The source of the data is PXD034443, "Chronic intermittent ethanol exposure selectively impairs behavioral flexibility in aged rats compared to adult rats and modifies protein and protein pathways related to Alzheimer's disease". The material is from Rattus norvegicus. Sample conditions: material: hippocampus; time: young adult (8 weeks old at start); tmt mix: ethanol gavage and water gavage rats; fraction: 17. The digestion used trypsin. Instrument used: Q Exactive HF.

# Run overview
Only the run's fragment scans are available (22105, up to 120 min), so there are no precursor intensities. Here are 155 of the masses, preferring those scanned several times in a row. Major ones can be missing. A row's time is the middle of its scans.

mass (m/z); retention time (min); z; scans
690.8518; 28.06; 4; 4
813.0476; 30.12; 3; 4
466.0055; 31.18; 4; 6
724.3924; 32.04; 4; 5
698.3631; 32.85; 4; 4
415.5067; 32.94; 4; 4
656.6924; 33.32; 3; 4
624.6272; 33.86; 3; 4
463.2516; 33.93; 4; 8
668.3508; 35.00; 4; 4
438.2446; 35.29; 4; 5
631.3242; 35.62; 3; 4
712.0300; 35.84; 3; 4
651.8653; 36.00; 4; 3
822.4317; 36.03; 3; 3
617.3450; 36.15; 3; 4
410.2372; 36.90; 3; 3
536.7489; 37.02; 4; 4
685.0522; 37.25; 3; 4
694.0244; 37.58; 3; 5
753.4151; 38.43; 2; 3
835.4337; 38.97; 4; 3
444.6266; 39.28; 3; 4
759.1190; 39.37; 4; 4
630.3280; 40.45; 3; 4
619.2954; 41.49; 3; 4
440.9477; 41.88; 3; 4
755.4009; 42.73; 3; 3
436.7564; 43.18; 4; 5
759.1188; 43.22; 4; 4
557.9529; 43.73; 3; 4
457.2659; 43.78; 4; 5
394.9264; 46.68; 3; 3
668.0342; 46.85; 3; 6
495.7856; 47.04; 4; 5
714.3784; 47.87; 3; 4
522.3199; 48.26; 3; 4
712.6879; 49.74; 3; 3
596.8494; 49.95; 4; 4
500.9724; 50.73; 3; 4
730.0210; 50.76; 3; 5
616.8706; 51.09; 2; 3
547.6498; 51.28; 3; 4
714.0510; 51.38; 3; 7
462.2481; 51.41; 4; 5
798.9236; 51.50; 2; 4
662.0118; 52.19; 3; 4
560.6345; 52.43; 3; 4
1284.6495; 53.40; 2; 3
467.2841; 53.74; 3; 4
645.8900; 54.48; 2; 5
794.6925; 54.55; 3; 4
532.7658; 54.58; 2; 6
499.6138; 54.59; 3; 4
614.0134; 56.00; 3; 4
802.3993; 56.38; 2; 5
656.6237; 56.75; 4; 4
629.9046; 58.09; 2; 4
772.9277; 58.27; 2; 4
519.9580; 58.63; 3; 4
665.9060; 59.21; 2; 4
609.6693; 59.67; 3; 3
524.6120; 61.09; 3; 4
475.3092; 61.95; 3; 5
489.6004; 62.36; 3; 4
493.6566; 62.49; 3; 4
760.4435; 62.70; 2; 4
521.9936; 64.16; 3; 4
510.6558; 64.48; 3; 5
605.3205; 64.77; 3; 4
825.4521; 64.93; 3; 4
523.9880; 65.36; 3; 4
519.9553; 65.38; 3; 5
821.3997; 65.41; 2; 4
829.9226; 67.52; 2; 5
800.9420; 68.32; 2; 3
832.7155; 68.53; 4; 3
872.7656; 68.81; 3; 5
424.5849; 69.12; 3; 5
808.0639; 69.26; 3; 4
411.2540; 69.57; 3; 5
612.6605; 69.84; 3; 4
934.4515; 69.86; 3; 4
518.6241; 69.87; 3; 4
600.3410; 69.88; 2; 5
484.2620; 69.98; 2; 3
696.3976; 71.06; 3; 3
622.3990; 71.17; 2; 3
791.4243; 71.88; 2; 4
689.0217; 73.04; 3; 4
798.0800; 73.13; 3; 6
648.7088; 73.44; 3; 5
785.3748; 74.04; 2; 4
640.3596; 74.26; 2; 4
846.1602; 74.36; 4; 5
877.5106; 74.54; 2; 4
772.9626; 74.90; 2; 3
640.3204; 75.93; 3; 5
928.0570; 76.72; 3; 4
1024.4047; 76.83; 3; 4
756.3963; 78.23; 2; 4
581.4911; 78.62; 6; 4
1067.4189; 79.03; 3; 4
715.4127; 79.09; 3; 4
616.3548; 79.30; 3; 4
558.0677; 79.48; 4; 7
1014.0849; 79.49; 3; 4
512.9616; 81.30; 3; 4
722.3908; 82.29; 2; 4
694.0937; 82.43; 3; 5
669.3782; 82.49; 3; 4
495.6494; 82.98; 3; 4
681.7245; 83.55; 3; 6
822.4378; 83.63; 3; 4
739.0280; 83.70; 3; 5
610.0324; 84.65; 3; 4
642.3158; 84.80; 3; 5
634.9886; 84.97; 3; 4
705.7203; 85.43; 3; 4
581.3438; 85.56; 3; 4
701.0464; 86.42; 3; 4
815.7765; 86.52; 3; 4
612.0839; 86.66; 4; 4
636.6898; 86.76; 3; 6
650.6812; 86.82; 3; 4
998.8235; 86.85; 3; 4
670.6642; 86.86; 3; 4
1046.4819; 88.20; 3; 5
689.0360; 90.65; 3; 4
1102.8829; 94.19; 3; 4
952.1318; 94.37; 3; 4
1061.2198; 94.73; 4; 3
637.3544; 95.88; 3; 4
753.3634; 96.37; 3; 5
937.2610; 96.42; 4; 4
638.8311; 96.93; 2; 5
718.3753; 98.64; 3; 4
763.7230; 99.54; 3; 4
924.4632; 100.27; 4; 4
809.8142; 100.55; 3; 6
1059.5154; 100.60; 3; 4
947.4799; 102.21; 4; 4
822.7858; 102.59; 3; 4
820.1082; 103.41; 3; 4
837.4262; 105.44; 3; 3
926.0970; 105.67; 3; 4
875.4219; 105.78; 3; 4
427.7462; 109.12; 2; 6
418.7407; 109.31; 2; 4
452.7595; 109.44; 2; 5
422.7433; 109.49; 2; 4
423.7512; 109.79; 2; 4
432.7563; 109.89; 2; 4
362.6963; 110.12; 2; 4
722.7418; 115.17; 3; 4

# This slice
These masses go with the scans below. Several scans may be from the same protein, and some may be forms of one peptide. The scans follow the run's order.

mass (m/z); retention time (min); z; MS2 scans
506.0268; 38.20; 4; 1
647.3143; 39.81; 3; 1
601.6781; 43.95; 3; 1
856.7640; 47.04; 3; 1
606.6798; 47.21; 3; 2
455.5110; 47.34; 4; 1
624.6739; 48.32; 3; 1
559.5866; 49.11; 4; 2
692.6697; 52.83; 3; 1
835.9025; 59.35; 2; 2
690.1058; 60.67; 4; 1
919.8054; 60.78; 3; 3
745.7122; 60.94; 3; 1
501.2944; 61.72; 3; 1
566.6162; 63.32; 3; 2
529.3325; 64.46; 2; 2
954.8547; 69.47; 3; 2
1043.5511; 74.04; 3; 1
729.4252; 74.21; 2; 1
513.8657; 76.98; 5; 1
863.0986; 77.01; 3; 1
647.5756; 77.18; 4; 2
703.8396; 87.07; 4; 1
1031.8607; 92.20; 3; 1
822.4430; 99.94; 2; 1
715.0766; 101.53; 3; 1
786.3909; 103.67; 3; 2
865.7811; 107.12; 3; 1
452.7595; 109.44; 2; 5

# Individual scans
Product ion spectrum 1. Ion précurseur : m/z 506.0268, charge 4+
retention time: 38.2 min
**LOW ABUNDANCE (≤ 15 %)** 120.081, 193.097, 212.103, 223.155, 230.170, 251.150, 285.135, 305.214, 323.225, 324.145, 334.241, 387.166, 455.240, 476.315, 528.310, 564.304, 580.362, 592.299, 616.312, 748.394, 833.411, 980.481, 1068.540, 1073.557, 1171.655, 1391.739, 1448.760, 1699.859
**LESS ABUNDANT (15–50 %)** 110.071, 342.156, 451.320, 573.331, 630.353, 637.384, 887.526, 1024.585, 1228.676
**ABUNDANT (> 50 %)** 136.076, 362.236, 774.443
Top candidate: (tmtpro)-GPNGYGFHLHGEK(tmtpro)
Confidence: firm, 99%
Protein: Na(+)/H(+) exchange regulatory cofactor NHE-RF1 (Nherf1, Q9JJ19)
Fragment assignments:
110.071: imm H
120.081: imm F
136.076: imm Y
212.103: int. PN
223.155: int. HL-CO
251.150: int. HL
285.135: int. FH
305.214: cleaved tag
334.241: a1
342.156: int. GFH
362.236: b1
451.320: y1
455.240: int. GFHL
573.331: b3
580.362: y2
630.353: b4
637.384: y3
774.443: y4
833.411: b6-NH3
887.526: y5
980.481: b7-NH3
1024.585: y6
1171.655: y7
1228.676: y8
1391.739: y9
1448.760: y10

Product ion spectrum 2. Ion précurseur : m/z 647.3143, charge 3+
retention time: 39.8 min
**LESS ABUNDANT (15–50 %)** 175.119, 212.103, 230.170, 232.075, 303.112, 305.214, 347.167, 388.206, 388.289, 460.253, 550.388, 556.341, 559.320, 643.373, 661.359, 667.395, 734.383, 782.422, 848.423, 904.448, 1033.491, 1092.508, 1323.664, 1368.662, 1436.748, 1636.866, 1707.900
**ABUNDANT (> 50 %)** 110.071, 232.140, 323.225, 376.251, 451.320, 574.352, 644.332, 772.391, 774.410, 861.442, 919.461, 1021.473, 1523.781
Top candidate: (tmtpro)-APTC(cam)NAC(cam)SSQVLDGR
Confidence: firm, 99%
Protein: Family with sequence similarity 163, member A (Fam163a, A6ID04)
Fragment assignments:
175.119: y1
232.075: int. AC(cam)
232.140: y2
305.214: cleaved tag
347.167: y3
376.251: b1
460.253: y4
556.341: b3-H2O
559.320: y5
574.352: b3
734.383: b4
774.410: y7
848.423: b5
861.442: y8
919.461: b6
1021.473: y9
1092.508: y10
Apparently also in the isolation window: (tmtpro)-SHDQLTGLDSEK(tmtpro), 3+, precursor 646.69. Ions: y1 451.320, b3 644.332, y3 667.395, b4 772.391, y4 782.422

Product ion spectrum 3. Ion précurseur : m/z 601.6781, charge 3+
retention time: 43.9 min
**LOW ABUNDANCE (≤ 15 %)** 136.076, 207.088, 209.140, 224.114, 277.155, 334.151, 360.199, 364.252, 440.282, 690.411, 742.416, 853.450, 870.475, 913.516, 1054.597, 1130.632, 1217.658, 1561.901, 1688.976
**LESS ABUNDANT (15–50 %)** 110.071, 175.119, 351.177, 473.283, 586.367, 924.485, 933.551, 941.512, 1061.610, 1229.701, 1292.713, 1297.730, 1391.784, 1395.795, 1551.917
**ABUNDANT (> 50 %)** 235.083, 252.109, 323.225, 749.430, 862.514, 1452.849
Top candidate: (tmtpro)-NHVSQAIYLLANR
Confidence: firm, 99%
Protein: Protein rogdi homolog (Rogdi, Q4V7D2)
Fragment assignments:
110.071: imm H
136.076: imm Y
175.119: y1
277.155: int. IY
360.199: y3
473.283: y4
586.367: y5
742.416: b4
749.430: y6
853.450: b5-NH3
862.514: y7
870.475: b5
913.516: a6
924.485: b6-NH3
933.551: y8
941.512: b6
1054.597: b7
1061.610: y9
1130.632: y10-H2O
1217.658: b8
1229.701: y11-H2O

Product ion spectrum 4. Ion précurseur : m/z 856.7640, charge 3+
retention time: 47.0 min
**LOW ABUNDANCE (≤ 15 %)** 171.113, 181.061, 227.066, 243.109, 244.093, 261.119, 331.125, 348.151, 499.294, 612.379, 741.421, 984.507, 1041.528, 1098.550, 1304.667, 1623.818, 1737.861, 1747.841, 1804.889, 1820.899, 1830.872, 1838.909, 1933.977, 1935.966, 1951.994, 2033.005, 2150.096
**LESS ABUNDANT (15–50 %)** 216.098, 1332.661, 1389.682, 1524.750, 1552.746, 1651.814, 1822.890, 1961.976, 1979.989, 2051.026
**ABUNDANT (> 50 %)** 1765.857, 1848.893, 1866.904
Top candidate: (tmtpro)-GHLENEGGPHGYVNTLAVASQN
Confidence: firm, 99%
Protein: Transmembrane protein 121B (Tmem121b, M0R697)
Fragment assignments:
171.113: int. AV
216.098: int. NT
243.109: y2-H2O
244.093: y2-NH3
261.119: y2
331.125: y3-NH3
348.151: y3
499.294: b2
612.379: b3
741.421: b4
984.507: b6
1041.528: b7
1098.550: b8
1304.667: a10
1332.661: b10
1389.682: b11
1524.750: a12
1552.746: b12
1623.818: a13
1651.814: b13
1737.861: a14
1747.841: b14-H2O
1765.857: b14
1838.909: a15
1848.893: b15-H2O
1866.904: b15
1951.994: a16
1961.976: b16-H2O
1979.989: b16
2033.005: b17-H2O
2051.026: b17
2150.096: b18

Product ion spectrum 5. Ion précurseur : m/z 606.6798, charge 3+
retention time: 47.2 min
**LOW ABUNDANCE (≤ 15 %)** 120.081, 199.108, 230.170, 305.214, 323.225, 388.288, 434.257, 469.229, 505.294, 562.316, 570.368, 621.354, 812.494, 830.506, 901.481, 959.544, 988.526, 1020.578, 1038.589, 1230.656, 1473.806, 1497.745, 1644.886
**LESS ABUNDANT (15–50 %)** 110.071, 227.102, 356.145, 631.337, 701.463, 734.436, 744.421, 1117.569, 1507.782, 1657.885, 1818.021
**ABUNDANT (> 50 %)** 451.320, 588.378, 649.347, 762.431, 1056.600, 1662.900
Top candidate: (tmtpro)-EAGSIPEELHK(tmtpro)
Confidence: firm, 99%
Protein: Alpha-ketoglutarate-dependent dioxygenase FTO (Fto, Q2A121)
Fragment assignments:
110.071: imm H
199.108: int. PE-CO
227.102: int. PE
305.214: cleaved tag
356.145: int. PEE
434.257: b1
451.320: y1
469.229: int. IPEE
505.294: b2
562.316: b3
570.368: y2-H2O
588.378: y2
621.354: a4
631.337: b4-H2O
649.347: b4
701.463: y3
734.436: a5
744.421: b5-H2O
762.431: b5
812.494: y4-H2O
830.506: y4
959.544: y5
988.526: b7
1038.589: y6-H2O
1056.600: y6
1117.569: b8
1230.656: b9
1818.021: parent

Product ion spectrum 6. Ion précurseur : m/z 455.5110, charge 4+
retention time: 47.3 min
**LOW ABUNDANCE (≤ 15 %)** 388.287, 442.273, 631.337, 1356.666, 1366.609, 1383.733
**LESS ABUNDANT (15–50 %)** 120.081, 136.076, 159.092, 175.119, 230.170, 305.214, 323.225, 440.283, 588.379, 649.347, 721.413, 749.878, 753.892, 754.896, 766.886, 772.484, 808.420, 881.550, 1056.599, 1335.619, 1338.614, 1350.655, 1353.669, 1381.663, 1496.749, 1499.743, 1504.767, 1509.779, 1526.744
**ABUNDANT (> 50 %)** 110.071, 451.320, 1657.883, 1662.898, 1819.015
Top candidate: (tmtpro)-EAGSIPEELHK(tmtpro) isolated at M+1
Confidence: tentative, 60%
Protein: Alpha-ketoglutarate-dependent dioxygenase FTO (Fto, Q2A121), if the peptide is right
Fragment assignments:
110.071: imm H
305.214: cleaved tag
451.320: y1
588.379: y2
631.337: b4-H2O
649.347: b4
1056.599: y6

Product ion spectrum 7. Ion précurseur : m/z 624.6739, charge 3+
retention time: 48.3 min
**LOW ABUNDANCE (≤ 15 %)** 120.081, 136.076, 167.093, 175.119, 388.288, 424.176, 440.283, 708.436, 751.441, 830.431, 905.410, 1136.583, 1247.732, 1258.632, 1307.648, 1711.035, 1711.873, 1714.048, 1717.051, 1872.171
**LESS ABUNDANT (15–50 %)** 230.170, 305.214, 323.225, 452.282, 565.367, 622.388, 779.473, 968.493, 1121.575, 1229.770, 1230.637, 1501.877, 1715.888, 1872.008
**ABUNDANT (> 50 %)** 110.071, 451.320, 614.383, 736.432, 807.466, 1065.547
Top candidate: (tmtpro)-FLGNAPC(cam)GHYK(tmtpro)
Confidence: firm, 99%
Protein: Large ribosomal subunit protein mL46 (Mrpl46, Q5RK00)
Fragment assignments:
110.071: imm H
120.081: imm F
136.076: imm Y
305.214: cleaved tag
451.320: y1
452.282: b1
565.367: b2
614.383: y2
622.388: b3
708.436: a4
736.432: b4
751.441: y3
779.473: a5
807.466: b5
968.493: y5
1065.547: y6
1121.575: b8
1136.583: y7
1230.637: a9
1258.632: b9
1307.648: y9
1872.008: parent

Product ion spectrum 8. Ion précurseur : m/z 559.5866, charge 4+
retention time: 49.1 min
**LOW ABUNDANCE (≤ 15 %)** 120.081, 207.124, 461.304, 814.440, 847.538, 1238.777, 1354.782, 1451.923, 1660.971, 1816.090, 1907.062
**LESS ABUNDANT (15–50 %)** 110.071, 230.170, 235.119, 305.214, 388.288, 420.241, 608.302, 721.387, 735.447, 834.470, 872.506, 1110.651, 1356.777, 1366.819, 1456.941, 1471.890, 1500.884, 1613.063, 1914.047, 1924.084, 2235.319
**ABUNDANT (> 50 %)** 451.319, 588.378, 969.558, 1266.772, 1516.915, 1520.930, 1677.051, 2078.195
Top candidate: (tmtpro)-N(deam)GMILK(tmtpro)PHFHK(tmtpro)
Confidence: firm, 99%
Protein: Large ribosomal subunit protein eL13 (Rpl13, P41123)
Fragment assignments:
110.071: imm H
120.081: imm F
207.124: int. PH-CO
235.119: int. PH
305.214: cleaved tag
420.241: b1
451.319: y1
588.378: y2
608.302: b3
721.387: b4
735.447: y3
834.470: b5
872.506: y4
969.558: y5
1238.777: a6
1266.772: b6
1500.884: b8
1816.090: y10
2235.319: parent

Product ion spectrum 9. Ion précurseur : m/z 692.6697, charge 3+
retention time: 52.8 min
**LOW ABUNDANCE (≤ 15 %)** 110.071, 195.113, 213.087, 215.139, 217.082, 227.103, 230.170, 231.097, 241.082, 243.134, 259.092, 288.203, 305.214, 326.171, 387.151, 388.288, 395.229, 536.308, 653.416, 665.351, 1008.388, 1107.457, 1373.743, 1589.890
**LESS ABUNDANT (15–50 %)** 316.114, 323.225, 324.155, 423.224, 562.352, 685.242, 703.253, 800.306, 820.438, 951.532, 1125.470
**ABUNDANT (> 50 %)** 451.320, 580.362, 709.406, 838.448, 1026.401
Top candidate: TDGQGEDPPEVLEEEK(tmtpro)
Confidence: firm, 99%
Protein: Immunity-related GTPase Q (Irgq, A0ABK0M2S5)
Fragment assignments:
195.113: int. PP
213.087: int. DP
215.139: int. LE-CO
217.082: b2
227.103: int. PE
231.097: int. EE-CO
241.082: int. EE-H2O
243.134: int. LE
259.092: int. EE
305.214: cleaved tag
324.155: int. PPE
326.171: int. PEV
423.224: int. PPEV
451.320: y1
536.308: int. PPEVL
562.352: y2-H2O
580.362: y2
665.351: int. PPEVLE
685.242: b7-H2O
703.253: b7
709.406: y3
800.306: b8
820.438: y4-H2O
838.448: y4
951.532: y5
1008.388: b10-H2O
1026.401: b10
1107.457: b11-H2O
1125.470: b11
1373.743: y9

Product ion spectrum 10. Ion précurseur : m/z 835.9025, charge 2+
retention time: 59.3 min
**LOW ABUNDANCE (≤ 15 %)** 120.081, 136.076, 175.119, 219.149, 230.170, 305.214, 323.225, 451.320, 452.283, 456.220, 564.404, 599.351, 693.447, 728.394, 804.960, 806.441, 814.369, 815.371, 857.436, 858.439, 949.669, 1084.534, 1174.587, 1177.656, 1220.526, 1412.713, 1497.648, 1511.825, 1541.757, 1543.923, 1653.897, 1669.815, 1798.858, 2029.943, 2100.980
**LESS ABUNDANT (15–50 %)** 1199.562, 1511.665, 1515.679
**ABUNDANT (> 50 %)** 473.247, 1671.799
Top candidate: (tmtpro)-FFEEPEDPSNR
Confidence: firm, 99%
Protein: Serine/threonine-protein phosphatase 2A 55 kDa regulatory subunit B beta isoform (Ppp2r2b, P36877)
Fragment assignments:
120.081: imm F
175.119: y1
305.214: cleaved tag
452.283: b1
456.220: y4-NH3
473.247: y4
599.351: b2
728.394: b3
814.369: y7
857.436: b4

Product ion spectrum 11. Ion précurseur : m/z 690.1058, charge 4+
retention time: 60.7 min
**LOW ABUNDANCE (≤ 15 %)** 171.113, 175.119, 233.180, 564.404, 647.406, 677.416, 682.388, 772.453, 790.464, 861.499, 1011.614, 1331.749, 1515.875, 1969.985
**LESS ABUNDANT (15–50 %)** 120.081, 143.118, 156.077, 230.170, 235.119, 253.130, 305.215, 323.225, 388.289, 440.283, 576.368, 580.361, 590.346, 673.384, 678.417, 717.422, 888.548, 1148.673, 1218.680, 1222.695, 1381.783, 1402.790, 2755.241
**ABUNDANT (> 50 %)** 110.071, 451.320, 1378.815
Top candidate: (tmtpro)-DVATVAFC(cam)DAQSTQEIHEK(tmtpro)
Confidence: good, 90%
Protein: C-terminal-binding protein 1 (Ctbp1, Q9Z2F5)
Fragment assignments:
110.071: imm H
120.081: imm F
305.215: cleaved tag
451.320: y1
580.361: y2
590.346: b3
673.384: b4-H2O
717.422: y3
772.453: b5-H2O
790.464: b5
861.499: b6

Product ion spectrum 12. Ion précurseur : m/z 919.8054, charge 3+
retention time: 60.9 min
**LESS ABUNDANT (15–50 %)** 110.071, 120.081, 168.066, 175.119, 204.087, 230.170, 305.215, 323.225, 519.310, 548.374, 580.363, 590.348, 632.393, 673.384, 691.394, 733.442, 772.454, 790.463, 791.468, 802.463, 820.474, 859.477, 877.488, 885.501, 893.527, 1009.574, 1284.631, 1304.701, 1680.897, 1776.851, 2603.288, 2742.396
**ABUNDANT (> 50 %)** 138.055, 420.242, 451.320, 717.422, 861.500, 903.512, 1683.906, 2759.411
The same neutral mass as scan 11, at another charge and at about the same time. The peaks in common include that scan's b3, b5, b6, y1, y2 and y3.
Top candidate: (tmtpro)-DVATVAFC(cam)DAQSTQEIHEK(tmtpro)
Confidence: firm, 99%
Protein: C-terminal-binding protein 1 (Ctbp1, Q9Z2F5)
Fragment assignments:
110.071: imm H
120.081: imm F
305.215: cleaved tag
420.242: b1
451.320: y1
519.310: b2
580.363: y2
590.348: b3
673.384: b4-H2O
691.394: b4
717.422: y3
772.454: b5-H2O
790.463: b5
861.500: b6

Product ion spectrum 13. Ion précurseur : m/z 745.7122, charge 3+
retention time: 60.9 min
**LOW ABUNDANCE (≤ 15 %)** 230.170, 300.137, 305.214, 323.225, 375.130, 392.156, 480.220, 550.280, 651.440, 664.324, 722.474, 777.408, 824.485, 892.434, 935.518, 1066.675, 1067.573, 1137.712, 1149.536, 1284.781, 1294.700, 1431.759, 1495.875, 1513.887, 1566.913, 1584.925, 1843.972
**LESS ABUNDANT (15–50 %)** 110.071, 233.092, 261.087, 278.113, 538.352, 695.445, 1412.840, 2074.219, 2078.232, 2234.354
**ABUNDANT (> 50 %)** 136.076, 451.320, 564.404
Top candidate: YNNPAMLHNIDQEMLK(tmtpro)
Confidence: firm, 99%
Protein: COP9 signalosome complex subunit 3 (Cops3, Q68FW9)
Fragment assignments:
110.071: imm H
136.076: imm Y
261.087: b2-NH3
278.113: b2
300.137: int. PAM
305.214: cleaved tag
375.130: b3-NH3
392.156: b3
451.320: y1
480.220: int. HNID
550.280: int. PAMLH
564.404: y2
664.324: int. PAMLHN
695.445: y3
824.485: y4
935.518: y5-NH3
1067.573: y6
1294.700: y8
1431.759: y9
1843.972: y13

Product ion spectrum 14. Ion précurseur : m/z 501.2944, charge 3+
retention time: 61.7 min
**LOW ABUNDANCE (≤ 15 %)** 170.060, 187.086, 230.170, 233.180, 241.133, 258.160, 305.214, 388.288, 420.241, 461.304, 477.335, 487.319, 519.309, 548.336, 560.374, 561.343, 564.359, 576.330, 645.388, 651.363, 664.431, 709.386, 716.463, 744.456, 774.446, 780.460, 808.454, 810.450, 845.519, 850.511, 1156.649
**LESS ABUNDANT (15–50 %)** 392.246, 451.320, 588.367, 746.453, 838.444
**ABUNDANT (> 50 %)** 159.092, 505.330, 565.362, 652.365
Top candidate: (tmtpro)-SLM(ox)WVNK(tmtpro)
Confidence: firm, 99%
Protein: CB1 cannabinoid receptor-interacting protein 1 (Cnrip1, Q5M7A7)
Fragment assignments:
159.092: imm W
305.214: cleaved tag
392.246: b1
451.320: y1
477.335: a2
487.319: b2-H2O
505.330: b2
548.336: y2-NH3
565.362: y2
588.367: b3-CH4SO
652.365: b3
664.431: y3
774.446: b4-CH4SO
810.450: a4
838.444: b4
850.511: y4

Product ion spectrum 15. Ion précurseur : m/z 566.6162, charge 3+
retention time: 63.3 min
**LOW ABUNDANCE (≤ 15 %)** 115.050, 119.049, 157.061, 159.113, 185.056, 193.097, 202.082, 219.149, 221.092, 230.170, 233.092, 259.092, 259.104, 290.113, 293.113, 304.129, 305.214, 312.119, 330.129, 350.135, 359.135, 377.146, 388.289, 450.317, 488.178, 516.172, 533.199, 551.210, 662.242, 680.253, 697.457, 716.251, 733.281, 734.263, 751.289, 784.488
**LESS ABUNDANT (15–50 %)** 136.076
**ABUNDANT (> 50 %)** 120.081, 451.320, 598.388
Top candidate: SNGYEEAYSVFK(tmtpro)
Confidence: firm, 99%
Protein: Platelet-activating factor acetylhydrolase IB subunit alpha (Pafah1b1, P63004)
Fragment assignments:
120.081: imm F
136.076: imm Y
185.056: b2-NH3
193.097: int. GY-CO
202.082: b2
221.092: int. GY
259.092: int. EE
259.104: b3
293.113: int. YE
305.214: cleaved tag
312.119: int. EEA-H2O
330.129: int. EEA
350.135: int. GYE
451.320: y1
533.199: b5-H2O
551.210: b5
598.388: y2
662.242: b6-H2O
680.253: b6
697.457: y3
733.281: b7-H2O
734.263: b7-NH3
751.289: b7
784.488: y4

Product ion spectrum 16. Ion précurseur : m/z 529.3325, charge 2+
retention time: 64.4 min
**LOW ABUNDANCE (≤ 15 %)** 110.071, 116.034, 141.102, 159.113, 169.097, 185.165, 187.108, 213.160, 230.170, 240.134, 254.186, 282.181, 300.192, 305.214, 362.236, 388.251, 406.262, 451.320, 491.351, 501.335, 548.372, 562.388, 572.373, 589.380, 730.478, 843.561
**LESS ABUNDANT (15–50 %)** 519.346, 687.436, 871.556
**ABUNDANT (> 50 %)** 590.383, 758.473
Top candidate: (tmtpro)-QIPIPSV
Confidence: speculative, 25%
Not ruled out: (tmtpro)-QLPLPSV [speculative, 25%]
The I/L forms fit the peaks equally well.
Protein: Apoptosis-associated tyrosine kinase (Aatk, A0ABK0M0C0), if the peptide is right
Fragment assignments, taking the likeliest candidate:
187.108: y2-H2O
305.214: cleaved tag

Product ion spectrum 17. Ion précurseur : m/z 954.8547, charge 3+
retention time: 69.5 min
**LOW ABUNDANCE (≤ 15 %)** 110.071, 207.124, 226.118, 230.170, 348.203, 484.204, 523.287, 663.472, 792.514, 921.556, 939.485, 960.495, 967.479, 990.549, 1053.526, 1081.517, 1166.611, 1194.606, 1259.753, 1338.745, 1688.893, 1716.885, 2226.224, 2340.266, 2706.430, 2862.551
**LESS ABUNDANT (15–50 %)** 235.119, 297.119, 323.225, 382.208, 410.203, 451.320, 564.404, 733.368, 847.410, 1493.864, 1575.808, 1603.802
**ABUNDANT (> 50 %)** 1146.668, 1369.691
Top candidate: (tmtpro)-QGQIIN(-nh3)PSEDPHLPQEEVLK(tmtpro)
Confidence: speculative, 20%
Not ruled out: (tmtpro)-Q(-nh3)GQIINPSEDPHLPQEEVLK(tmtpro) [speculative, 10%]; (tmtpro)-QGQ(-nh3)IINPSEDPHLPQEEVLK(tmtpro) [speculative, 10%]
The peaks do not settle the modification site.
Protein: 2-oxoisovalerate dehydrogenase subunit alpha, mitochondrial (Bckdha, P11960), if the peptide is right
Fragment assignments, taking the likeliest candidate:
110.071: imm H
207.124: int. PH-CO
226.118: int. PQ
235.119: int. PH
348.203: int. PHL
451.320: y1
484.204: int. PQEE
564.404: y2
663.472: y3
792.514: y4
921.556: y5
1146.668: y7
1259.753: y8
1369.691: b10
1493.864: y10
1575.808: a12
1603.802: b12
1688.893: a13
1716.885: b13
2862.551: parent

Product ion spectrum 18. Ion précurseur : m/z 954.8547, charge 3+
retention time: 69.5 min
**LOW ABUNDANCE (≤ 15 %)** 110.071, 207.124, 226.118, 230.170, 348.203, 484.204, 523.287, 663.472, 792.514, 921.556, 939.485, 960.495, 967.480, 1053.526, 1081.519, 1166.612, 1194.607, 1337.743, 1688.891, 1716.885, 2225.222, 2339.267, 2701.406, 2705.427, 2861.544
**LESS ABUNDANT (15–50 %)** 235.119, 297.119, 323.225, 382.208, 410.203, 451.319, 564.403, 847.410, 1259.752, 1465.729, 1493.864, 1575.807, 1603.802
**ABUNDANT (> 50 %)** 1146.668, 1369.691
Top candidate: (tmtpro)-QGQIIN(-nh3)PSEDPHLPQEEVLK(tmtpro)
Confidence: speculative, 15%
Not ruled out: (tmtpro)-Q(-nh3)GQIINPSEDPHLPQEEVLK(tmtpro) [speculative, 10%]; (tmtpro)-QGQ(-nh3)IINPSEDPHLPQEEVLK(tmtpro) [speculative, 10%]
The peaks do not settle the modification site.
Protein: 2-oxoisovalerate dehydrogenase subunit alpha, mitochondrial (Bckdha, P11960), if the peptide is right
Fragment assignments, taking the likeliest candidate:
110.071: imm H
207.124: int. PH-CO
226.118: int. PQ
235.119: int. PH
348.203: int. PHL
451.319: y1
484.204: int. PQEE
564.403: y2
663.472: y3
792.514: y4
921.556: y5
1146.668: y7
1259.752: y8
1369.691: b10
1493.864: y10
1575.807: a12
1603.802: b12
1688.891: a13
1716.885: b13

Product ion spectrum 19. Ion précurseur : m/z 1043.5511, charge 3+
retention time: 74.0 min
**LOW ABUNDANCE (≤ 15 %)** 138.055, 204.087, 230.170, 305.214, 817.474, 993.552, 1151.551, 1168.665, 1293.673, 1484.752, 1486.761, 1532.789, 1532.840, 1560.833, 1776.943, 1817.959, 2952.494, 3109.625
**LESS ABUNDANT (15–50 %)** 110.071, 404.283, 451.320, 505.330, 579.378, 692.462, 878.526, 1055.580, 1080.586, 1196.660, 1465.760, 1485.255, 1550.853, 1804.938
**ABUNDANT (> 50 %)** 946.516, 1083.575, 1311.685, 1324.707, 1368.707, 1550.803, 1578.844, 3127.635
Top candidate: (tmtpro)-VTPSQEHLDGPLPEPFSN(deam)GEIQK(tmtpro)
Confidence: firm, 99%
Protein: Na(+)/H(+) exchange regulatory cofactor NHE-RF1 (Nherf1, Q9JJ19)
Fragment assignments:
110.071: imm H
305.214: cleaved tag
404.283: b1
451.320: y1
505.330: b2
579.378: y2
692.462: y3
817.474: b5
878.526: y5
946.516: b6
993.552: y6
1055.580: a7
1080.586: y7
1083.575: b7
1168.665: a8
1196.660: b8
1293.673: b9-H2O
1311.685: b9
1324.707: y9
1368.707: b10
1465.760: b11
1532.789: y11-H2O
1550.803: y11
1550.853: a12
1560.833: b12-H2O
1578.844: b12
1776.943: a14
1804.938: b14
1817.959: y14

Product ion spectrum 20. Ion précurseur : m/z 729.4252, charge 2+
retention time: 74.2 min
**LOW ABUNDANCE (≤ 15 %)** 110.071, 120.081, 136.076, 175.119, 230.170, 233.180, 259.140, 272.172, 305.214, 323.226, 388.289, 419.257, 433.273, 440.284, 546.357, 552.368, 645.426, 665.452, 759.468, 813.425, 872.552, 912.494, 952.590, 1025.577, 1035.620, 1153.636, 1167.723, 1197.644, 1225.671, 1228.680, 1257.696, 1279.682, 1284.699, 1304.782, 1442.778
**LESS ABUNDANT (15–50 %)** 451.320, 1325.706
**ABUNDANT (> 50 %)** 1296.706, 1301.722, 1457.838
Top candidate: (tmtpro)-QLVNIYFTR
Confidence: firm, 99%
Protein: E3 ubiquitin-protein ligase HACE1 (Hace1, D3ZBM7)
Fragment assignments:
120.081: imm F
136.076: imm Y
175.119: y1
259.140: y2-NH3
305.214: cleaved tag
433.273: b1
546.357: b2
645.426: b3
759.468: b4
813.425: y6
872.552: b5
912.494: y7
1025.577: y8
1035.620: b6
1457.838: parent

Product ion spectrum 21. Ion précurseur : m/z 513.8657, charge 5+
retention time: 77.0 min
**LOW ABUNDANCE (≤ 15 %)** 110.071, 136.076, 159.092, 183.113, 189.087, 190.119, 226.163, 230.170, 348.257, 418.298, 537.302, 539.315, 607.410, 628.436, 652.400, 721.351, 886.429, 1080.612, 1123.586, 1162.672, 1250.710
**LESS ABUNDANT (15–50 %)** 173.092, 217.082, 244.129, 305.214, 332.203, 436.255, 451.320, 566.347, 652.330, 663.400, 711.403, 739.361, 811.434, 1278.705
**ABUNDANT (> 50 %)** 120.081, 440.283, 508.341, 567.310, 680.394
Top candidate: (tmtpro)-MTDSFTEQADQVTAEVGK(tmtpro)
Confidence: firm, 99%
Protein: Dihydropteridine reductase (Qdpr, P11348)
Fragment assignments:
120.081: imm F
226.163: y1(2+)
305.214: cleaved tag
436.255: b1
451.320: y1
508.341: y2
537.302: b2
607.410: y3
652.330: b3
721.351: b4-H2O
739.361: b4
886.429: b5

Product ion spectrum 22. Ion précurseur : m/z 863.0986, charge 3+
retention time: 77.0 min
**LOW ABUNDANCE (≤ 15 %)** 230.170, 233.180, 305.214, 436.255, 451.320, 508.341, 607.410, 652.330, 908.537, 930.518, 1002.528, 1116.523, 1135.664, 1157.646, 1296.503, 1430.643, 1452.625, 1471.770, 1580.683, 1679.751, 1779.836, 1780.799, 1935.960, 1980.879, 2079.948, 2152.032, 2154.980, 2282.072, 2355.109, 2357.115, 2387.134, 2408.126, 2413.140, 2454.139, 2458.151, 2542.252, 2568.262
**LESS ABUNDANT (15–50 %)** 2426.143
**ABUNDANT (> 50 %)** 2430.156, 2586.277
Compared with scan 21, this peptide measures about 21.98 Da heavier. The peaks in common include that scan's b1, b3, y1, y2 and y3.
Top candidate: (tmtpro)-MTDSFTEQADQVTAEVGK(tmtpro), carrying a sodium ion in place of a proton (+21.982 Da) at an undetermined site
Confidence: good, 90%
Protein: Dihydropteridine reductase (Qdpr, P11348)
Fragment assignments:
305.214: cleaved tag
436.255: b1
451.320: y1
508.341: y2
607.410: y3
652.330: b3
908.537: y6
1116.523: b7
1135.664: y8
1452.625: b10
1471.770: y11
1580.683: b11
1679.751: b12
1780.799: b13
1935.960: y15
1980.879: b15
2079.948: b16
2152.032: y17

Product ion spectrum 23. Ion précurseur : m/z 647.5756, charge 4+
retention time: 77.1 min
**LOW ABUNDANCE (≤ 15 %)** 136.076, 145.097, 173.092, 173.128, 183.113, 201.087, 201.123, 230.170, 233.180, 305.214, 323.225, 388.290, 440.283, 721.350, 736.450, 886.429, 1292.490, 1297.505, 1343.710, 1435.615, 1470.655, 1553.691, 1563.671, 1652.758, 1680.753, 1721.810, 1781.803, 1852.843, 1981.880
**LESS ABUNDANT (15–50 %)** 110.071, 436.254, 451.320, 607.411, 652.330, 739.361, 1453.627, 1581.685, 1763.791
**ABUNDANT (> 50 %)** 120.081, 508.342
The same neutral mass as scan 22, in a different charge state and at about the same time. Recurring here: that scan's b1, b3, y1, y2 and y3.
Top candidate: (tmtpro)-MTDSFTEQADQVTAEVGK(tmtpro), carrying a sodium ion in place of a proton (+21.982 Da) at an undetermined site
Confidence: good, 90%
Protein: Dihydropteridine reductase (Qdpr, P11348)
Fragment assignments:
120.081: imm F
145.097: int. TA-CO
173.092: int. TA
173.128: int. VT-CO
183.113: int. VT-H2O
201.087: int. AE
201.123: int. VT
305.214: cleaved tag
436.254: b1
451.320: y1
508.342: y2
607.411: y3
652.330: b3
721.350: b4-H2O
736.450: y4
739.361: b4
886.429: b5
1343.710: y10
1563.671: b11-NH3

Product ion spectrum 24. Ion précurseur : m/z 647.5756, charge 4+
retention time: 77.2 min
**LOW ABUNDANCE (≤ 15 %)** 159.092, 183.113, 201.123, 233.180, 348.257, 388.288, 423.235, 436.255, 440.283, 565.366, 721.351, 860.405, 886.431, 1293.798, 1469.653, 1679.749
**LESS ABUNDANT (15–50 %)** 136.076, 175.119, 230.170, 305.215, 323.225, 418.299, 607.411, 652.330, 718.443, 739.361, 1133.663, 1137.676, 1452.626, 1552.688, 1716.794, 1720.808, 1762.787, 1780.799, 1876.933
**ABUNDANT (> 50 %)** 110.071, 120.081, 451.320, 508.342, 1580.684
Same precursor as scan 23 and at about the same time. The peaks in common include that scan's b1, b3, b4, b5, y1, y2 and y3.
Top candidate: (tmtpro)-MTDSFTEQADQVTAEVGK(tmtpro) plus a sodium ion in place of a proton (+21.982 Da), site not determined
Confidence: good, 90%
Protein: Dihydropteridine reductase (Qdpr, P11348)
Fragment assignments:
120.081: imm F
183.113: int. VT-H2O
201.123: int. VT
305.215: cleaved tag
436.255: b1
451.320: y1
508.342: y2
607.411: y3
652.330: b3
718.443: y4-H2O
721.351: b4-H2O
739.361: b4
886.431: b5
1452.626: b10
1552.688: a11
1580.684: b11
1679.749: b12
1762.787: b13-H2O
1780.799: b13

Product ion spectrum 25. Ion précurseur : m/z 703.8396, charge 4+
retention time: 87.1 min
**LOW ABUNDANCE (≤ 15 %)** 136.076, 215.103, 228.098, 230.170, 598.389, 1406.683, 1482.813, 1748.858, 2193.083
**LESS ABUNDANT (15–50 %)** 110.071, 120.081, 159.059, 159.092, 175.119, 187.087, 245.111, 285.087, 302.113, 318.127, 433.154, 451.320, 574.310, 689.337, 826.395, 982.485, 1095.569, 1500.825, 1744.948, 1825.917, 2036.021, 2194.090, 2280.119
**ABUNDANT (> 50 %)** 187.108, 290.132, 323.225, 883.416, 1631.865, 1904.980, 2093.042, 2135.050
Top candidate: (tmtpro)-MWDVSTGMC(cam)LMTLVGHDNWVR
Confidence: good, 90%
Protein: Platelet-activating factor acetylhydrolase IB subunit alpha (Pafah1b1, P63004)
Fragment assignments:
110.071: imm H
159.092: imm W
175.119: y1
574.310: y4
689.337: y5
826.395: y6
883.416: y7
982.485: y8
1095.569: y9

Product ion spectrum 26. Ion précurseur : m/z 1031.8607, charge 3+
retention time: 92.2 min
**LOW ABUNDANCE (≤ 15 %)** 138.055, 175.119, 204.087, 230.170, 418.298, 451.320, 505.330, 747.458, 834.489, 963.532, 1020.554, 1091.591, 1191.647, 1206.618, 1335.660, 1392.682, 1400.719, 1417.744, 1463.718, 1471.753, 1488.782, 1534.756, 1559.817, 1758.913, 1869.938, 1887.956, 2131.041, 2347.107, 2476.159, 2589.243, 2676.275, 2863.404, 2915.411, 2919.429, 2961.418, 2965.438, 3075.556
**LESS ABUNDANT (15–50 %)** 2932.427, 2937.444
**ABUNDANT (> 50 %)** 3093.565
Top candidate: (tmtpro)-LSLESEGAN(deam)EGAAAAPELSALEEAFRR
Confidence: firm, 99%
Protein: Tubulin polymerization-promoting protein (Tppp, D3ZQL7)
Fragment assignments:
175.119: y1
418.298: b1
505.330: b2
747.458: b4
834.489: b5
963.532: b6
1020.554: b7
1091.591: b8
1191.647: y10
1206.618: b9
1335.660: b10
1392.682: b11
1400.719: y12-NH3
1417.744: y12
1463.718: b12
1471.753: y13-NH3
1488.782: y13
1534.756: b13
1559.817: y14
1758.913: y17
1869.938: y18-H2O
1887.956: y18
2131.041: y21
2347.107: y23
2476.159: y24
2589.243: y25
2676.275: y26
3093.565: parent

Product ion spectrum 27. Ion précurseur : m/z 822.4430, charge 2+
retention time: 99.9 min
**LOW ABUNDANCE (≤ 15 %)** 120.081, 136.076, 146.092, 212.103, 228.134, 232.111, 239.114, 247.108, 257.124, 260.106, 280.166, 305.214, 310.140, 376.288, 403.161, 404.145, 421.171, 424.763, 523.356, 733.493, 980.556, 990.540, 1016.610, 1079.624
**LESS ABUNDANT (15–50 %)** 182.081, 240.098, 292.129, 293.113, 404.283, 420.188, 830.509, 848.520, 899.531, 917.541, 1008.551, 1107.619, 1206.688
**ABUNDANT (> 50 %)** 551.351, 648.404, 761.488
Top candidate: (tmtpro)-VFPLSC(cam)VVQQY
Confidence: firm, 99%
Protein: Mannose-6-phosphate isomerase (Mpi, Q68FX1)
Fragment assignments:
120.081: imm F
136.076: imm Y
182.081: y1
228.134: int. VQ
232.111: int. C(cam)V-CO
257.124: int. QQ
260.106: int. C(cam)V
292.129: y2-H2O
293.113: y2-NH3
305.214: cleaved tag
310.140: y2
376.288: a1
404.283: b1
420.188: y3-H2O
421.171: y3-NH3
523.356: a2
551.351: b2
648.404: b3
733.493: a4
761.488: b4
830.509: b5-H2O
848.520: b5
980.556: a6
990.540: b6-H2O
1008.551: b6
1079.624: a7
1107.619: b7
1206.688: b8

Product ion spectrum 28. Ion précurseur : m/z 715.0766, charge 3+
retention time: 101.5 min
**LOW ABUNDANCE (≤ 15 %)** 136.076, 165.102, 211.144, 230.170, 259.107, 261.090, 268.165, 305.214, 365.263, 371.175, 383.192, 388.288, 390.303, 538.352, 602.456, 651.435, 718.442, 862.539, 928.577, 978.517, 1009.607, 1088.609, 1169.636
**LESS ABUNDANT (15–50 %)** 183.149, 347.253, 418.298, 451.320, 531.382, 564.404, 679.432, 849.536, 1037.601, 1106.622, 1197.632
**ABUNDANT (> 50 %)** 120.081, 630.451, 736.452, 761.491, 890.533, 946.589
Top candidate: (tmtpro)-LLVMEFC(cam)PLGDLK(tmtpro)
Confidence: firm, 99%
Protein: Apoptosis-associated tyrosine kinase (Aatk, A0ABK0M0C0)
Fragment assignments:
120.081: imm F
183.149: int. PL-CO
211.144: int. PL
261.090: int. ME
268.165: int. PLG
305.214: cleaved tag
371.175: int. C(cam)PL
383.192: int. PLGD
390.303: a1
418.298: b1
451.320: y1
531.382: b2
564.404: y2
602.456: a3
630.451: b3
679.432: y3
718.442: y4-H2O
736.452: y4
761.491: b4
849.536: y5
862.539: a5
890.533: b5
928.577: y6-H2O
946.589: y6
1009.607: a6
1037.601: b6
1088.609: y7-H2O
1106.622: y7
1169.636: a7
1197.632: b7

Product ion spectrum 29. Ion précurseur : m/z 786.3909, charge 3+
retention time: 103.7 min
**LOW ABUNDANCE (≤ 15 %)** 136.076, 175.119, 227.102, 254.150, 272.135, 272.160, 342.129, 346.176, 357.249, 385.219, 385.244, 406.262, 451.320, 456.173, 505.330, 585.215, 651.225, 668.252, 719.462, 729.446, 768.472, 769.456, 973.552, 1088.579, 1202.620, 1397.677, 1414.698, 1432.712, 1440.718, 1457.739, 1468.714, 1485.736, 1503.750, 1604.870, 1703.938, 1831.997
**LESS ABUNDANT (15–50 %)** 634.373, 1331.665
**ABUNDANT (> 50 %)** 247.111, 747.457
Top candidate: (tmtpro)-TVELPEDNETAVYTLMPM
Confidence: firm, 99%
Protein: E3 ubiquitin-protein ligase HACE1 (Hace1, D3ZBM7)
Fragment assignments:
136.076: imm Y
227.102: int. PE
247.111: y2
254.150: int. TAV-H2O
272.160: int. TAV
342.129: int. PED
406.262: b1
456.173: int. PEDN
505.330: b2
585.215: int. PEDNE
634.373: b3
719.462: a4
729.446: b4-H2O
747.457: b4
973.552: b6
1088.579: b7
1202.620: b8
1331.665: b9
1414.698: b10-H2O
1432.712: b10
1485.736: b11-H2O
1503.750: b11

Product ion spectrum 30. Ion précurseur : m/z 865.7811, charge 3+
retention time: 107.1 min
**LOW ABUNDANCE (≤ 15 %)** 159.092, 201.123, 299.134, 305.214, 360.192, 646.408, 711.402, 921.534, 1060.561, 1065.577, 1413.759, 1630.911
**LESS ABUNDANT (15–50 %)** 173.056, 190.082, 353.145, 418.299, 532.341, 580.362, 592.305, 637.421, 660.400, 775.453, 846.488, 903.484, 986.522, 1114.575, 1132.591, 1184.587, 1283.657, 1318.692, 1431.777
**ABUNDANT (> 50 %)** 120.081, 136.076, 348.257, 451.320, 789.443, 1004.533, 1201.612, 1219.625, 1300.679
Top candidate: (tmtpro)-LNQENTQSVIYTVFTSLYGN
Confidence: firm, 99%
Protein: GTPase activating protein and VPS9 domains 1 (Gapvd1, D4A022)
Fragment assignments:
120.081: imm F
136.076: imm Y
173.056: y2-NH3
190.082: y2
201.123: int. TV
305.214: cleaved tag
353.145: y3
418.299: b1
532.341: b2
660.400: b3
789.443: b4
903.484: b5
986.522: b6-H2O
1004.533: b6
1114.575: b7-H2O
1132.591: b7
1201.612: b8-H2O
1219.625: b8
1300.679: b9-H2O
1318.692: b9
1413.759: b10-H2O
1431.777: b10

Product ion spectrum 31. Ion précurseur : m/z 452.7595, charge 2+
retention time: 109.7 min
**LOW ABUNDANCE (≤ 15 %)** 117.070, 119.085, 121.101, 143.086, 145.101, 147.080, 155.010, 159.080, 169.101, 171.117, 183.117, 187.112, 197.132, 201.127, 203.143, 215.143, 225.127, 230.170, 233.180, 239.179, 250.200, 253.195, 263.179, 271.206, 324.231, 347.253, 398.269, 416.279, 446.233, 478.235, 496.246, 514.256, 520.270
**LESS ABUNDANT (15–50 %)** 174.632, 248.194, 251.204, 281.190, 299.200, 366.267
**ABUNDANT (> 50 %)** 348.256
Top candidate: unidentified

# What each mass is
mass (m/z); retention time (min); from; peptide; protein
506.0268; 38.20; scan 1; (tmtpro)-GPNGYGFHLHGEK(tmtpro); Nherf1
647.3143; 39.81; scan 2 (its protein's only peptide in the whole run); (tmtpro)-APTC(cam)NAC(cam)SSQVLDGR; Fam163a (rests on one peptide)
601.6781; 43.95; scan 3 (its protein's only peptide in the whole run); (tmtpro)-NHVSQAIYLLANR; Rogdi (rests on one peptide)
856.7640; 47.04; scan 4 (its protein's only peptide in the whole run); (tmtpro)-GHLENEGGPHGYVNTLAVASQN; Tmem121b (rests on one peptide)
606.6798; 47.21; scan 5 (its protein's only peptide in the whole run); (tmtpro)-EAGSIPEELHK(tmtpro); Fto (rests on one peptide)
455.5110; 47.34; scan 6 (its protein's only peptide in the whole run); (tmtpro)-EAGSIPEELHK(tmtpro) isolated at M+1 (uncertain); Fto, if the peptide is right (rests on one peptide)
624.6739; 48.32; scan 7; (tmtpro)-FLGNAPC(cam)GHYK(tmtpro); Mrpl46
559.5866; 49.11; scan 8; (tmtpro)-N(deam)GMILK(tmtpro)PHFHK(tmtpro); Rpl13
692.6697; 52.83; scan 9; TDGQGEDPPEVLEEEK(tmtpro); Irgq
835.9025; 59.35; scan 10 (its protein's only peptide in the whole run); (tmtpro)-FFEEPEDPSNR; Ppp2r2b (rests on one peptide)
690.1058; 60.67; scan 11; (tmtpro)-DVATVAFC(cam)DAQSTQEIHEK(tmtpro); Ctbp1
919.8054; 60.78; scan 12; (tmtpro)-DVATVAFC(cam)DAQSTQEIHEK(tmtpro); Ctbp1
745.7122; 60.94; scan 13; YNNPAMLHNIDQEMLK(tmtpro); Cops3
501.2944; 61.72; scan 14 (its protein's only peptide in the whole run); (tmtpro)-SLM(ox)WVNK(tmtpro); Cnrip1 (rests on one peptide)
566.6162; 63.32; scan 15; SNGYEEAYSVFK(tmtpro); Pafah1b1
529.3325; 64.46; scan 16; (tmtpro)-QIPIPSV (only a guess); Aatk, if the peptide is right
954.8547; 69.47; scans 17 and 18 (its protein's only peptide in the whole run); (tmtpro)-QGQIIN(-nh3)PSEDPHLPQEEVLK(tmtpro) (only a guess); Bckdha, if the peptide is right (rests on one peptide)
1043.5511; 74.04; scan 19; (tmtpro)-VTPSQEHLDGPLPEPFSN(deam)GEIQK(tmtpro); Nherf1
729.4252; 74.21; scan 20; (tmtpro)-QLVNIYFTR; Hace1
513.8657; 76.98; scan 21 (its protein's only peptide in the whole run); (tmtpro)-MTDSFTEQADQVTAEVGK(tmtpro); Qdpr (rests on one peptide)
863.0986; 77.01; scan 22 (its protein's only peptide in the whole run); (tmtpro)-MTDSFTEQADQVTAEVGK(tmtpro) and a sodium ion in place of a proton (+21.982 Da), position not fixed by the fragments; Qdpr (rests on one peptide)
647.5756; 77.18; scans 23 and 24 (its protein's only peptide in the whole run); (tmtpro)-MTDSFTEQADQVTAEVGK(tmtpro) with a sodium ion in place of a proton (+21.982 Da) (unlocalised); Qdpr (rests on one peptide)
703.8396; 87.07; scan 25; (tmtpro)-MWDVSTGMC(cam)LMTLVGHDNWVR; Pafah1b1
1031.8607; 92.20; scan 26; (tmtpro)-LSLESEGAN(deam)EGAAAAPELSALEEAFRR; Tppp
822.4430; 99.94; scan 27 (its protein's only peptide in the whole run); (tmtpro)-VFPLSC(cam)VVQQY; Mpi (rests on one peptide)
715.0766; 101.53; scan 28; (tmtpro)-LLVMEFC(cam)PLGDLK(tmtpro); Aatk
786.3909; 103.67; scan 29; (tmtpro)-TVELPEDNETAVYTLMPM; Hace1
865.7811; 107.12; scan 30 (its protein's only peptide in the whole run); (tmtpro)-LNQENTQSVIYTVFTSLYGN; Gapvd1 (rests on one peptide)
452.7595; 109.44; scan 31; unknown; -

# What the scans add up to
- Scans 1 and 19: 2 peptides of Na(+)/H(+) exchange regulatory cofactor NHE-RF1 (Nherf1, Q9JJ19). These scans cover residues 20-32 and 241-263 of its 356 residues.
- Scans 15 and 25: 2 peptides of Platelet-activating factor acetylhydrolase IB subunit alpha (Pafah1b1, P63004). These scans cover residues 21-32 and 322-342 of its 410 residues.
- Scans 20 and 29: 2 peptides of E3 ubiquitin-protein ligase HACE1 (Hace1, D3ZBM7). These scans cover residues 20-37 and 656-664 of its 909 residues.